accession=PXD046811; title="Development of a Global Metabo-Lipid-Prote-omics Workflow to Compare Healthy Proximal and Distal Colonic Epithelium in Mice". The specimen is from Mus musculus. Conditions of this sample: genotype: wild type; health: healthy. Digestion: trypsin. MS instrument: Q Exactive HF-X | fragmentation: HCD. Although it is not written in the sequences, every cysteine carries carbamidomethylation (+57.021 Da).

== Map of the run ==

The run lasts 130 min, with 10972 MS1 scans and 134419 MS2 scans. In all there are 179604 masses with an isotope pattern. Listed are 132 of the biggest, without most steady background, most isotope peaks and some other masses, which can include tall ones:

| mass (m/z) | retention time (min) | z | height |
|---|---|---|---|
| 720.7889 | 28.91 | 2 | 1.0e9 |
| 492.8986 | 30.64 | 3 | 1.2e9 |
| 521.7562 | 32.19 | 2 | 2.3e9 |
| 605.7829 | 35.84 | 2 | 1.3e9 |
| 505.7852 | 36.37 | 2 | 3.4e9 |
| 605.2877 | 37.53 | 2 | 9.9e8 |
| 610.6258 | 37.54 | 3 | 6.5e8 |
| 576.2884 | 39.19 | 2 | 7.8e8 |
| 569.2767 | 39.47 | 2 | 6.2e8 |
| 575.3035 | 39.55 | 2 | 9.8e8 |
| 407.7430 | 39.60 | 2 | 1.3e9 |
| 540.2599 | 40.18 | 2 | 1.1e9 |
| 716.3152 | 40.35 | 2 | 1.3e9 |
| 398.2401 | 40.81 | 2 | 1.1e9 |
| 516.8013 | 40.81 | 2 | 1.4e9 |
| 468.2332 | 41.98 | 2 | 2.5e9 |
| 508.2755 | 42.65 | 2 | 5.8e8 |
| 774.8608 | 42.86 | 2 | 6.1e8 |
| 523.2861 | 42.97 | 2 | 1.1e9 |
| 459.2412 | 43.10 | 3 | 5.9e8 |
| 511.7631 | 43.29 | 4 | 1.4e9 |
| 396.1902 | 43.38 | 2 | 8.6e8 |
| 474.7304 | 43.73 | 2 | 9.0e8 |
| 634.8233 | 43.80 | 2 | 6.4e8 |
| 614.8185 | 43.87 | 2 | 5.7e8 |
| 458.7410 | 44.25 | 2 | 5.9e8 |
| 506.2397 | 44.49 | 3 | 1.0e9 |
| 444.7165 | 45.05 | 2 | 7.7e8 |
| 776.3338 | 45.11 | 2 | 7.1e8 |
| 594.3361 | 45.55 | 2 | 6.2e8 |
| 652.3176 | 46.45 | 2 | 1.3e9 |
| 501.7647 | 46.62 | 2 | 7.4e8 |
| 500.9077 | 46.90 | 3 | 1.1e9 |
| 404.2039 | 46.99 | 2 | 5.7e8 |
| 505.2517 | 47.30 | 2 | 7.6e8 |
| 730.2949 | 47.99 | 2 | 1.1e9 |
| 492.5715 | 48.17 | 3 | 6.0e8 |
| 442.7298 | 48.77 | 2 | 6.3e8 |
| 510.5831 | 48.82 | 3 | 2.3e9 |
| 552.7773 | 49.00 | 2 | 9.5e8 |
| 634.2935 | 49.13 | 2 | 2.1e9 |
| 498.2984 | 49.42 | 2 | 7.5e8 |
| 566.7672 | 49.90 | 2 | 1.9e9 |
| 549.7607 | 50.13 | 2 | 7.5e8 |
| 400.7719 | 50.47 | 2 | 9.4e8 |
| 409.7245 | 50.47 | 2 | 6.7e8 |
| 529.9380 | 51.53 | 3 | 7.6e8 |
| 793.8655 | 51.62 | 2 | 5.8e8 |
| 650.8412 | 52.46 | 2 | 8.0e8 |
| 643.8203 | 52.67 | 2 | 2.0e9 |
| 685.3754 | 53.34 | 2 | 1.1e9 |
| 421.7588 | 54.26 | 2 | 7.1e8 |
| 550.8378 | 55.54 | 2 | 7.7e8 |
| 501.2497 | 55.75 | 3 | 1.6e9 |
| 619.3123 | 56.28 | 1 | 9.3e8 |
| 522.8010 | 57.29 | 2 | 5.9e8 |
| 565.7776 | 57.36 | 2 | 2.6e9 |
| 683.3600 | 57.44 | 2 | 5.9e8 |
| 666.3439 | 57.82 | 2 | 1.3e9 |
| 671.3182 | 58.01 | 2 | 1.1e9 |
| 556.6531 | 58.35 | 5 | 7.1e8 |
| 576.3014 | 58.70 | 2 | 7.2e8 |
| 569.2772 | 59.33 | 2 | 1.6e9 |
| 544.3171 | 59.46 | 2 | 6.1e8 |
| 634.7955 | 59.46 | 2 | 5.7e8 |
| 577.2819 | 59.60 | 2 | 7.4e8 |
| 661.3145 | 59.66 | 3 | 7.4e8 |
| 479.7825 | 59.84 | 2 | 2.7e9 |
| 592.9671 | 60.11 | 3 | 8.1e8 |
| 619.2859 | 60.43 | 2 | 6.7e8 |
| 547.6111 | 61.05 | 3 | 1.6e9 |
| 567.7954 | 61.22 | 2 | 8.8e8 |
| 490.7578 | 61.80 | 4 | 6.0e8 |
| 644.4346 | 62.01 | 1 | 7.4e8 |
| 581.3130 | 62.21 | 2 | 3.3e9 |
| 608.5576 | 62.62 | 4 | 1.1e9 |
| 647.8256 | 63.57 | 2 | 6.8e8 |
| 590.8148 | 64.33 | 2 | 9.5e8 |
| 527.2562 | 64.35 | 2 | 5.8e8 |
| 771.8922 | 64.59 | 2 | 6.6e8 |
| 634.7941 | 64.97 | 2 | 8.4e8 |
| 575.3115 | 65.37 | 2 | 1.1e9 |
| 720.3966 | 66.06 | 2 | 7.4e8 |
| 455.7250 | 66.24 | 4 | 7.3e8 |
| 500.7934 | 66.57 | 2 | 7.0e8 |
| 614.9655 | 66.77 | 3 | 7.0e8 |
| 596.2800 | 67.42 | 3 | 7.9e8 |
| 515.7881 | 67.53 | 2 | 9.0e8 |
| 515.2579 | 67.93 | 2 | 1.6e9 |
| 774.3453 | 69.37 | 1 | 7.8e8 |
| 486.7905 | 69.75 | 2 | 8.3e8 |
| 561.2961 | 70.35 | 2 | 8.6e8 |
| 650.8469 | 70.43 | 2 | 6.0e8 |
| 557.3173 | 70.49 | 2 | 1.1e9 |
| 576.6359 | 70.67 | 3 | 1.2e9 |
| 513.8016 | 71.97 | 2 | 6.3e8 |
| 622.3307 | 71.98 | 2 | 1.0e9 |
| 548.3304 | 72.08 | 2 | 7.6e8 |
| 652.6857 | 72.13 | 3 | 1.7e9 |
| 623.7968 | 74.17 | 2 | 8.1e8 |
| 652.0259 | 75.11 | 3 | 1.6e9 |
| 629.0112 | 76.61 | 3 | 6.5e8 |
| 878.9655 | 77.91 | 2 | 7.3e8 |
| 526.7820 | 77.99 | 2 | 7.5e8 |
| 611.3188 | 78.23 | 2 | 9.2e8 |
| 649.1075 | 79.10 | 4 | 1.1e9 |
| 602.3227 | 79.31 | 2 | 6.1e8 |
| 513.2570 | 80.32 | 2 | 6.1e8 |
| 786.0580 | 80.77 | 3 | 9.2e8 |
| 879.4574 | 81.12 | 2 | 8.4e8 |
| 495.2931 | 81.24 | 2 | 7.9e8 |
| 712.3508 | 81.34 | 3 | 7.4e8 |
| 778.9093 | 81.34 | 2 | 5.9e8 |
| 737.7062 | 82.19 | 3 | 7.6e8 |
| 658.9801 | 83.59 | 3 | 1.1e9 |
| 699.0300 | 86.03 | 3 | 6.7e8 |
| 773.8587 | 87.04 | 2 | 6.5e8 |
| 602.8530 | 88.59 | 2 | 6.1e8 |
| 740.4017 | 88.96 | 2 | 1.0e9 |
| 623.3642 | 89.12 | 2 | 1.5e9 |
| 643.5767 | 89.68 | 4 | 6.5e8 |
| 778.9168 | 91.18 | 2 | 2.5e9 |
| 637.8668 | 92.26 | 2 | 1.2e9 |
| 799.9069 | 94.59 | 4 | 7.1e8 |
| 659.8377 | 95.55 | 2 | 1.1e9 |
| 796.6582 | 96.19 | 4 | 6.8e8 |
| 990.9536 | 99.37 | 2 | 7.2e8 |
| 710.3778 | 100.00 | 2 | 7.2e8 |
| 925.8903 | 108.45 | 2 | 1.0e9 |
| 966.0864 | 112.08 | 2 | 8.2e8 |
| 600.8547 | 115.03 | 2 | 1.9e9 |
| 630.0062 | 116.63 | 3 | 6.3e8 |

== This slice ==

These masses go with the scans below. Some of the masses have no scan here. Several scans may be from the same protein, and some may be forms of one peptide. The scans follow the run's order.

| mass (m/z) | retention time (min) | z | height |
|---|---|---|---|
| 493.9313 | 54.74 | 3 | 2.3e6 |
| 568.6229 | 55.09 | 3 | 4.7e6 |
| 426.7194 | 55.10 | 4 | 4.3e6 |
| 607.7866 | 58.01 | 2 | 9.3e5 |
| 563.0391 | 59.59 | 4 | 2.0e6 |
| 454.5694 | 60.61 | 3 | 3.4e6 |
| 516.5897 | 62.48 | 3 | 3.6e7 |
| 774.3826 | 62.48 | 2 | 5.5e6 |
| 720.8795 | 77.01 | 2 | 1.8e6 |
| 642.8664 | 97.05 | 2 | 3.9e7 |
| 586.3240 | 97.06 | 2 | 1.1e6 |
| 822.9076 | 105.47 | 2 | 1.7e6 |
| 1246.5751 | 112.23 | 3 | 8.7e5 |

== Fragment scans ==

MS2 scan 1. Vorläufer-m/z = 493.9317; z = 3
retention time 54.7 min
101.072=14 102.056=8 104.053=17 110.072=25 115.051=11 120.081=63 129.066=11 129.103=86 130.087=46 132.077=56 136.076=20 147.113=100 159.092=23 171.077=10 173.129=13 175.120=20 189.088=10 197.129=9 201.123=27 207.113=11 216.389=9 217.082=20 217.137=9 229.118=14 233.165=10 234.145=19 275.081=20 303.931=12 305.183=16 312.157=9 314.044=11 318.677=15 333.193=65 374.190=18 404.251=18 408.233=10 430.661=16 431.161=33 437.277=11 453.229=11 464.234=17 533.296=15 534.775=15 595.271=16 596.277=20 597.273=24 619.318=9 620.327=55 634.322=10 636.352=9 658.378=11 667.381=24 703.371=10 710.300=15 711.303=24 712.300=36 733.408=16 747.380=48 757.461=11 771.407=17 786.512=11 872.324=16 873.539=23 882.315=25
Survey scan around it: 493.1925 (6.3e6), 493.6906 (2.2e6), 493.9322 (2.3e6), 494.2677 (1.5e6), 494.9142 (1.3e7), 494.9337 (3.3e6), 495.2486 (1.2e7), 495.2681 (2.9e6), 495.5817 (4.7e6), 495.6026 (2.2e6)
Peak assignments:
y1 +K	147.113
y2 +S	234.145
y3 +A	305.183
y4 +V	404.251
y5 +E	533.296
y6 +S	620.327
y7 +L	733.408
b5	619.318
b6 +Q	747.380
b6^2	374.190
y1-18	129.103
y1-17	130.087
a2	233.165
imm Q	101.072
imm E	102.056
imm F	120.081
Suggested sequence: FLRDSQLSEVASK [very high, 99%]
From: Nucleolar and coiled-body phosphoprotein 1 (Nolc1, E9Q5C9)

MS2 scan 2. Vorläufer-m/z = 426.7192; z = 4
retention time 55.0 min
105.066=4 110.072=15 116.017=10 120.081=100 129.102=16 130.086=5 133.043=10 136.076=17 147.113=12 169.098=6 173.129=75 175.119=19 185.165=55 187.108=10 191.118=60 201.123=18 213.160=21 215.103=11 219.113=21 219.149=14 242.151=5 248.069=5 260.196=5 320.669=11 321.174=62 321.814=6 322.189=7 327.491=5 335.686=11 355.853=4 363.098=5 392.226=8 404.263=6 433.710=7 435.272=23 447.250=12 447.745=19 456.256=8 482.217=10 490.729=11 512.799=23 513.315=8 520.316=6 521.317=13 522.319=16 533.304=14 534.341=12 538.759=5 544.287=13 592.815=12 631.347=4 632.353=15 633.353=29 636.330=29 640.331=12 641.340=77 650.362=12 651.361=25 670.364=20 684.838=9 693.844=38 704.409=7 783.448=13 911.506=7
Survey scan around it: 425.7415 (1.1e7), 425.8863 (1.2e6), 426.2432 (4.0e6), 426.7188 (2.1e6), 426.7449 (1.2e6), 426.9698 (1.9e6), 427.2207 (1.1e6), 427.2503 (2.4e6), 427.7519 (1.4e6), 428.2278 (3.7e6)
Peak assignments:
y1 +R	175.119
y3 +TK	404.263
y4 +E	533.304
y5 +H	670.364
y5^2	335.686
y6 +L	783.448
y6^2	392.226
y7 +Q	911.506
y7^2	456.256
y8^2 +L	512.799
y9^2 +C	592.815
y10^2 +S	636.330
y11^2 +D	693.844
b2 +AF	219.113
y7-18^2	447.250
y7-17^2	447.745
y11-18^2	684.838
a2	191.118
DSC internal	363.098
imm H	110.072
imm F	120.081
imm C(cam)	133.043
Suggested sequence: AFVDSCLQLHETKR [very high, 99%]
From: Long-chain specific acyl-CoA dehydrogenase, mitochondrial (Acadl, P51174)

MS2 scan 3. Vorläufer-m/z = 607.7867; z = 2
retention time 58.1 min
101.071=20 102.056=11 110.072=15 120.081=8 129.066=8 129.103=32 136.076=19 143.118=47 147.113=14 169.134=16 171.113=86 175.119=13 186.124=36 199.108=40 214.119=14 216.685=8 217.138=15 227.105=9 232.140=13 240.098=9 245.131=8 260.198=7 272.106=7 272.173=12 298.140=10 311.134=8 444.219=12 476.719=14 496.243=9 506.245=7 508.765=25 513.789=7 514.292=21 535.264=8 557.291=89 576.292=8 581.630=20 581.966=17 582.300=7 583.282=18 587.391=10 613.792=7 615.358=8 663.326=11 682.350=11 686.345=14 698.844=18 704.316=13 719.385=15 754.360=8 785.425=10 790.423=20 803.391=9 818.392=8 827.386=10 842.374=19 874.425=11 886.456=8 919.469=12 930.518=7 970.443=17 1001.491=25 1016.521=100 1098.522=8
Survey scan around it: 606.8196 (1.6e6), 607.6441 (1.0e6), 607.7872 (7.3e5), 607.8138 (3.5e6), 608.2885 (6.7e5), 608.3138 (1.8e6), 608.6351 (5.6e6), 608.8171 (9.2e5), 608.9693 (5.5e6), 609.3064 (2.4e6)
Peak assignments:
y1 +R	175.119
y4 +SFS	496.243
y5 +S	583.282
y6 +V	682.350
y7 +C	842.374
y8 +Q	970.443
b2 +LM	245.131
y8-18^2	476.719
a2	217.138
imm Q	101.071
imm F	120.081
Suggested sequence: LMQCVSSFSR [high, 90%]
From: Exocyst complex component 2 (Exoc2, Q9D4H1)
Another precursor seems to contribute: TPPEAIALCSR [z=2] - b2 199.108, y4 535.264, y6 719.385, y7 790.423, y8 919.469, y9 1016.521

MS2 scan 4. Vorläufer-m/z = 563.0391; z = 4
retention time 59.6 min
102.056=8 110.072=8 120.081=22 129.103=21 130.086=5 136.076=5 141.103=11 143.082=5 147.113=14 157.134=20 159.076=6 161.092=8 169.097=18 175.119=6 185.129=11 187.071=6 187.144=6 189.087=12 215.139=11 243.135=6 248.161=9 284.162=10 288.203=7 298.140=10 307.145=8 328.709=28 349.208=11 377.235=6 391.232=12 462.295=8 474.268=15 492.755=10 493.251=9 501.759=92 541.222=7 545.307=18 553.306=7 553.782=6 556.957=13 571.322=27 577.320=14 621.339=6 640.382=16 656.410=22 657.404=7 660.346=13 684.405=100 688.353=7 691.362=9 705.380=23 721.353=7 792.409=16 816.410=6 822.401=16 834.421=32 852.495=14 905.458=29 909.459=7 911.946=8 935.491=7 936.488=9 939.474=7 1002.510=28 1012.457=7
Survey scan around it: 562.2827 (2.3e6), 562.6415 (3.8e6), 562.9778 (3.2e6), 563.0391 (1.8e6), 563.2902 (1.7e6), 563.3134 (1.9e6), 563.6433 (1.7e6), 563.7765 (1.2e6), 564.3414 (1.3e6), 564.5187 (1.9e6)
Peak assignments:
y1 +R	175.119
y11^2	660.346
y17^2	911.946
b2 +AI	185.129
b16-17^2	816.410
a2	157.134
imm E	102.056
imm H	110.072
Suggested sequence: AILESGSSNAPWAVKHPEEAR [high, 90%]
From: Cholinesterase (Bche, Q03311)
Another precursor seems to contribute: ALRETLPAEQDLTTK [z=3] - y1 147.113, y2 248.161, y3 349.208, y4 462.295, b5 571.322, y5 577.320, b6 684.405, y6 705.380, y7 834.421, b8 852.495, y8 905.458, y9 1002.510

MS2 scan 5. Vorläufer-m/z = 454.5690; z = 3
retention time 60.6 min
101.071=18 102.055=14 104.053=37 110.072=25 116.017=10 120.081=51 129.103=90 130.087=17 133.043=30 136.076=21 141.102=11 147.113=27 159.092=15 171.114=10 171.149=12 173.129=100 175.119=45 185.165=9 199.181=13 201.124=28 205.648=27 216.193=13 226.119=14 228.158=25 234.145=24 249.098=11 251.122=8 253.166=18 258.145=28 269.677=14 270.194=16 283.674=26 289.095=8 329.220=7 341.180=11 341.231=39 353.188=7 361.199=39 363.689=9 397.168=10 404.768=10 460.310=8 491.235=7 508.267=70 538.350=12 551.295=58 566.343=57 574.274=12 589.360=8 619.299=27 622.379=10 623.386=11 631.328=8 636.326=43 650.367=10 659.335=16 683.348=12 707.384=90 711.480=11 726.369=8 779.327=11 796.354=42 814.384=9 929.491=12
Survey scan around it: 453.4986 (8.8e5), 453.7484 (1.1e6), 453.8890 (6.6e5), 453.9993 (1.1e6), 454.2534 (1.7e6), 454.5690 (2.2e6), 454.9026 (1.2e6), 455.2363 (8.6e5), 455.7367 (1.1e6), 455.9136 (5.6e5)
Peak assignments:
y1 +R	175.119
y2 +W	361.199
y3 +F	508.267
y4 +Q	636.326
y5 +C	796.354
b2 +LR	270.194
b3 +A	341.231
b5 +PQ	566.343
b5^2	283.674
b6 +C	726.369
b6^2	363.689
y3-17	491.235
y4-17	619.299
y5-17	779.327
b2-17	253.166
a5	538.350
imm Q	101.071
imm F	120.081
imm C(cam)	133.043
imm W	159.092
Suggested sequence: LRAPQCQFWR [very high, 99%]
From: Cholinesterase (Bche, Q03311)

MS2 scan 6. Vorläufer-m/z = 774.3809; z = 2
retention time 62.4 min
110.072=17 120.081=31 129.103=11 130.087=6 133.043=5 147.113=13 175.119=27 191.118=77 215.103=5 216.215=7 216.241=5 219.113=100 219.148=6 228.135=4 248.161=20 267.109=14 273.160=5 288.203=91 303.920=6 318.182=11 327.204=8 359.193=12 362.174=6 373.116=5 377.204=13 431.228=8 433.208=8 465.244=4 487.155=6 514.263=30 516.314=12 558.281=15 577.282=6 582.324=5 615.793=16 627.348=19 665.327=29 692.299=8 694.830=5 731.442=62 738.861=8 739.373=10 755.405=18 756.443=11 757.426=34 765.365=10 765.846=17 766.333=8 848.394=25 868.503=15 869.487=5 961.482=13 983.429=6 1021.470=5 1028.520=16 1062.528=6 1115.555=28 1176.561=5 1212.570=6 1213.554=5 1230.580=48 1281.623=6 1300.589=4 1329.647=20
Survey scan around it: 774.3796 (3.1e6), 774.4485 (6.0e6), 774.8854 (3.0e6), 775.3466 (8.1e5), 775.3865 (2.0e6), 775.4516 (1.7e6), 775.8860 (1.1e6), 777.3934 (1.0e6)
Relative to scan 2, this peptide measures about 156.10 Da lighter. The peaks in common include scan 2's b2. Shifted by that mass: that scan's y3 to 248.161 (y2 here), y4 to 377.204 (y3 here), y5 to 514.263 (y4 here), y6 to 627.348 (y5 here), y7 to 755.405 (y6 here).
Peak assignments:
y1 +K	147.113
y2 +T	248.161
y3 +E	377.204
y4 +H	514.263
y5 +L	627.348
y6 +Q	755.405
y8 +CL	1028.520
y9 +S	1115.555
y9^2	558.281
y10 +D	1230.580
y10^2	615.793
y11 +V	1329.647
y11^2	665.327
y12^2 +F	738.861
b2 +AF	219.113
b3 +V	318.182
b4 +D	433.208
b11	1300.589
y1-18	129.103
y1-17	130.087
y3-18	359.193
y10-18	1212.570
y10-17	1213.554
b10-18^2	577.282
a2	191.118
VD internal	215.103
HE internal	267.109
FVD internal	362.174
imm H	110.072
imm F	120.081
imm C(cam)	133.043
Suggested sequence: AFVDSCLQLHETK [very high, 99%]
From: Long-chain specific acyl-CoA dehydrogenase, mitochondrial (Acadl, P51174)
Another precursor seems to contribute: CPDNTLGVDCIER [z=2] - y1 175.119, b3 373.116, y7 848.394, y8 961.482, y9 1062.528, y10 1176.561

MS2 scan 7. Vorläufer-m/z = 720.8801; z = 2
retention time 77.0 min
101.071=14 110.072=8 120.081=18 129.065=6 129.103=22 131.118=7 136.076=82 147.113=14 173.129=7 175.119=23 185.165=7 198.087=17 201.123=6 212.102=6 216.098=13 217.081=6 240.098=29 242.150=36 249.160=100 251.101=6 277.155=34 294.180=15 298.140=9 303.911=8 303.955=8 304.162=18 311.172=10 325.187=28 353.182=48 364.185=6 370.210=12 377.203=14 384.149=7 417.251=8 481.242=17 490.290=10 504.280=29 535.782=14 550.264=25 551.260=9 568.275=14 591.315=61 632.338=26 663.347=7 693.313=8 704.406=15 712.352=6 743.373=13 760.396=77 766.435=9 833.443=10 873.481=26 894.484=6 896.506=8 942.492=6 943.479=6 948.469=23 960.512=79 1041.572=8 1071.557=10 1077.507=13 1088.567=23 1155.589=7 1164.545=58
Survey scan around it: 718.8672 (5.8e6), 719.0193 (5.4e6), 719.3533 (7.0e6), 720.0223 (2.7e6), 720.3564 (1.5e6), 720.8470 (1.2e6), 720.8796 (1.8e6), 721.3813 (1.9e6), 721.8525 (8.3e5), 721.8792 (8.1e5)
Peak assignments:
y1 +R	175.119
y2 +E	304.162
y3 +I	417.251
y4 +S	504.280
y5 +Q	632.338
y6 +Q	760.396
y7 +I	873.481
y8 +S	960.512
y9 +Q	1088.567
b2 +(-17.03)-QQ	240.098
b3 +I	353.182
b4 +Q	481.242
b5 +S	568.275
y6-17	743.373
y8-17	943.479
y9-18^2	535.782
b5-18	550.264
b6-18	663.347
a2	212.102
a3	325.187
SI-28 internal	173.129
QS-18 internal	198.087
SI internal	201.123
QS internal	216.098
QI internal	242.150
QIQ internal	370.210
imm Q	101.071
Suggested sequence: (-17.03)-QQIQSIQQSIER [very high, 99%]
From: NHP2-like protein 1 (Snu13, Q9D0T1)

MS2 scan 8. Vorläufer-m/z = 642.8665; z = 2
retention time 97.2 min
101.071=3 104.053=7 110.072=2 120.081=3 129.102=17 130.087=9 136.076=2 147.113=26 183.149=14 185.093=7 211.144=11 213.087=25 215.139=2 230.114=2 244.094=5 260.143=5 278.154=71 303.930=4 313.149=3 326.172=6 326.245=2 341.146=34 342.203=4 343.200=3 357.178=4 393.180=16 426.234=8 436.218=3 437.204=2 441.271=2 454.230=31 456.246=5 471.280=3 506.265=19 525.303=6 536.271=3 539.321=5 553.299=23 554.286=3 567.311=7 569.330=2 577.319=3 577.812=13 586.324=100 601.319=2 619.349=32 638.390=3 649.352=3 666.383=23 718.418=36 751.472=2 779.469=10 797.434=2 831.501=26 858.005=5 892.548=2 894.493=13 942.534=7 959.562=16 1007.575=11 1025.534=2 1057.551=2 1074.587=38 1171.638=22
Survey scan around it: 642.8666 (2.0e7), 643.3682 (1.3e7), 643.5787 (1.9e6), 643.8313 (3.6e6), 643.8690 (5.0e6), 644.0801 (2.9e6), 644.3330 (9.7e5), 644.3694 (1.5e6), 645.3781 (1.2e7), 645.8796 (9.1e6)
Peak assignments:
y1 +K	147.113
y2 +M	278.154
y3 +D	393.180
y4 +L	506.265
y5 +I	619.349
y6 +V	718.418
y7 +L	831.501
y8 +Q	959.562
y9 +D	1074.587
y10 +P	1171.638
y10^2	586.324
b2 +IP	211.144
b3 +D	326.172
b4 +Q	454.230
b5 +L	567.311
b6 +V	666.383
b7 +I	779.469
b8 +L	892.548
b9 +D	1007.575
y1-18	129.102
y1-17	130.087
y2-18	260.143
y8-17	942.534
y8-18^2	471.280
y9-17	1057.551
y10-18^2	577.319
y10-17^2	577.812
b4-18	436.218
b4-17	437.204
b6-17	649.352
a2	183.149
a4	426.234
a5	539.321
a6	638.390
a7	751.472
PD-28 internal	185.093
PD internal	213.087
DQ internal	244.094
LVI internal	326.245
PDQ internal	341.146
ILD internal	342.203
DQL internal	357.178
VILD internal	441.271
DQLV internal	456.246
PDQLV internal	553.299
imm Q	101.071
imm M	104.053
Suggested sequence: IPDQLVILDMK [very high, 99%]
From: Transmembrane emp24 domain-containing protein 10 (Tmed10, Q9D1D4)

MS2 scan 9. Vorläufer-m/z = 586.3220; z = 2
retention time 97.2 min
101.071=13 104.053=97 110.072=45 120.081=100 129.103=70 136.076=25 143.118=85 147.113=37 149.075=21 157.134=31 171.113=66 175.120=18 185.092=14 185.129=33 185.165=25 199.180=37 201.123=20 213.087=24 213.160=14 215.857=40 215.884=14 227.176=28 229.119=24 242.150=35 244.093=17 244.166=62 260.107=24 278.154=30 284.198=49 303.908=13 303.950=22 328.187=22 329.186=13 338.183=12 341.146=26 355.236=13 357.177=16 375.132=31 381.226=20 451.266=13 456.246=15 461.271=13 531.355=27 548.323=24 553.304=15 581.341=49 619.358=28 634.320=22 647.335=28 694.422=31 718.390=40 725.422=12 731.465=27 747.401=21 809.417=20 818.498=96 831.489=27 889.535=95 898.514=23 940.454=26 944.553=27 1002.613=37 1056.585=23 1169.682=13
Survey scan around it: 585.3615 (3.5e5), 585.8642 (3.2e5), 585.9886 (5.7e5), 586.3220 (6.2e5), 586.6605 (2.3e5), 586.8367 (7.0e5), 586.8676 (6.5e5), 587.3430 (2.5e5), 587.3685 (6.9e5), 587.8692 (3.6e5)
Compared with scan 8, the neutral mass is about 113.09 Da lighter. The peaks in common include scan 8's y1, y2, y5 and y7. Shifted by that mass: that scan's b3 to 213.087 (b2 here), b4 to 341.146 (b3 here), b6 to 553.304 (b5 here).
Peak assignments:
y1 +K	147.113
y2 +M	278.154
y5 +ILD	619.358
y7 +LV	831.489
b2 +PD	213.087
b3 +Q	341.146
b5 +LV	553.304
y1-18	129.103
y9-18	1056.585
a2	185.092
imm Q	101.071
imm M	104.053
Suggested sequence: PDQLVILDMK [low, 55%]
From: Transmembrane emp24 domain-containing protein 10 (Tmed10, Q9D1D4), if the peptide is right

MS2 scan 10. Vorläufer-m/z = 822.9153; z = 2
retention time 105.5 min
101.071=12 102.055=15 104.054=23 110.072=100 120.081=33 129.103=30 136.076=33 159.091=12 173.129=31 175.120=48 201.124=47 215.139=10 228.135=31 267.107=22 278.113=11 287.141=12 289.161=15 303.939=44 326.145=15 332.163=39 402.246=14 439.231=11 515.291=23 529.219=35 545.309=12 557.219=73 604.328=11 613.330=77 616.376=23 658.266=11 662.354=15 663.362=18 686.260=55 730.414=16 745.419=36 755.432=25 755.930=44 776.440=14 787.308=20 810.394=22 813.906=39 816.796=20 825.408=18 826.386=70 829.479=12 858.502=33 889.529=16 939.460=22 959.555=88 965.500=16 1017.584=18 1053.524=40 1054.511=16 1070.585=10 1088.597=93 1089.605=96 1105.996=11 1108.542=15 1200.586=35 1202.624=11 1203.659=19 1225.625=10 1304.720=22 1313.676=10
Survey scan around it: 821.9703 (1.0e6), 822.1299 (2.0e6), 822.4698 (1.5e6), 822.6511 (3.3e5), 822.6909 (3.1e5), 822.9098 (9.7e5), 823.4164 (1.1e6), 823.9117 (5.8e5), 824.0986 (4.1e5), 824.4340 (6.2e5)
Peak assignments:
y1 +R	175.120
y7	826.386
y8 +L	939.460
y9 +N	1053.524
y10 +F	1200.586
y11 +L	1313.676
b2 +TV	201.124
b3 +M	332.163
a2	173.129
prec-18^2	813.906
imm M	104.054
imm F	120.081
imm Y	136.076
Suggested sequence: TVMLFNLGSAYCLR [very high, 99%]
From: CCR4-NOT transcription complex subunit 10 (Cnot10, Q8BH15)

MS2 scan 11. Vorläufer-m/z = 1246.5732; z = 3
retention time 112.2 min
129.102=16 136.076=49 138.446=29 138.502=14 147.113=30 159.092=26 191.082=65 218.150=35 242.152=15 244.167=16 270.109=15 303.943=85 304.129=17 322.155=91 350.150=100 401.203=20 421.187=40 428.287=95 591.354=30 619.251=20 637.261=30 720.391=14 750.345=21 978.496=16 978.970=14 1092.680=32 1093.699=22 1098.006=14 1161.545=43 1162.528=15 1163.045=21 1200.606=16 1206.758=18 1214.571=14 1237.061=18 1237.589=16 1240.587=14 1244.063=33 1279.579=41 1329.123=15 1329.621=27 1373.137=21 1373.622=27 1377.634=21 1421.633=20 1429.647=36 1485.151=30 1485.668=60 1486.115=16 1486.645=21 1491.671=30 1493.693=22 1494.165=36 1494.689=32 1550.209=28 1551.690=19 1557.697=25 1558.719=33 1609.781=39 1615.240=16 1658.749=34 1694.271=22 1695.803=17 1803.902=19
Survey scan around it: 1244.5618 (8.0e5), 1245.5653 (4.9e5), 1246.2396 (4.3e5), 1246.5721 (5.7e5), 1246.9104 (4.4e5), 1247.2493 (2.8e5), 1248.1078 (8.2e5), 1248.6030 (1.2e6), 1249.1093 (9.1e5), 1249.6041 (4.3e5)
Peak assignments:
y1 +K	147.113
y2 +A	218.150
y4 +PI	428.287
y5 +Y	591.354
y6 +E	720.391
y13	1557.697
y18^2	1098.006
y19^2 +E	1162.528
y20^2 +Y	1244.063
y21^2 +A	1279.579
y22^2 +V	1329.123
y24^2 +NS	1429.647
y25^2 +Q(+0.98)	1494.165
y27^2 +EL	1615.240
y28^2 +S	1658.749
y29^2 +A	1694.271
b2 +YW	350.150
b3 +A	421.187
b5 +SE	637.261
b6 +L	750.345
y1-18	129.102
y10-17	1240.587
y25-18^2	1485.151
y25-17^2	1485.668
b5-18	619.251
a2	322.155
ASEL internal	401.203
imm Y	136.076
imm W	159.092
y22^2 13C	1329.621
Suggested sequence: YWASELQ(+0.98)NSVAYECVQLHGGWGYMWEYPIAK as its M+1 isotope [low, 55%]; or YWASELQN(+0.98)SVAYECVQLHGGWGYMWEYPIAK as its M+1 isotope [very low, 20%]; or YWASELQNSVAYECVQLHGGWGYMWEYPIAK as its M+2 isotope [very low, 10%]
Deamidation and a 13C precursor both add about 1 Da.
From: Long-chain specific acyl-CoA dehydrogenase, mitochondrial (Acadl, P51174)

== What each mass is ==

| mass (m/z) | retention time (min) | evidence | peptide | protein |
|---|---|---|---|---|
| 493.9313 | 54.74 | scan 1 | FLRDSQLSEVASK | Nolc1 |
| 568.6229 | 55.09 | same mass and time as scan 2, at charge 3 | AFVDSCLQLHETKR | Acadl |
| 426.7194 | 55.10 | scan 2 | AFVDSCLQLHETKR | Acadl |
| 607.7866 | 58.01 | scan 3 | LMQCVSSFSR | Exoc2 |
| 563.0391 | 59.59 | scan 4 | AILESGSSNAPWAVKHPEEAR | Bche |
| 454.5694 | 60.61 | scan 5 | LRAPQCQFWR | Bche |
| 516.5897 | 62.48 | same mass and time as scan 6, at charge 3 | AFVDSCLQLHETK | Acadl |
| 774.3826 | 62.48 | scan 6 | AFVDSCLQLHETK | Acadl |
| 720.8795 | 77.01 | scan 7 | (-17.03)-QQIQSIQQSIER | Snu13 |
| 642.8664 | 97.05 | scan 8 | IPDQLVILDMK | Tmed10 |
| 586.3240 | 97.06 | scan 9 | PDQLVILDMK (uncertain) | Tmed10, if the peptide is right |
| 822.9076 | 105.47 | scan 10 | TVMLFNLGSAYCLR | Cnot10 |
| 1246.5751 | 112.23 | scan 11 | YWASELQ(+0.98)NSVAYECVQLHGGWGYMWEYPIAK as its M+1 isotope (uncertain) | Acadl |

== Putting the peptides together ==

- Scans 2, 6 and 11: 3 peptides of Long-chain specific acyl-CoA dehydrogenase, mitochondrial (Acadl, P51174). These scans cover residues 346-359 and 370-400 of its 430 residues.
- Scans 4 and 5: 2 peptides of Cholinesterase (Bche, Q03311). These scans cover residues 249-269 and 543-552 of its 603 residues.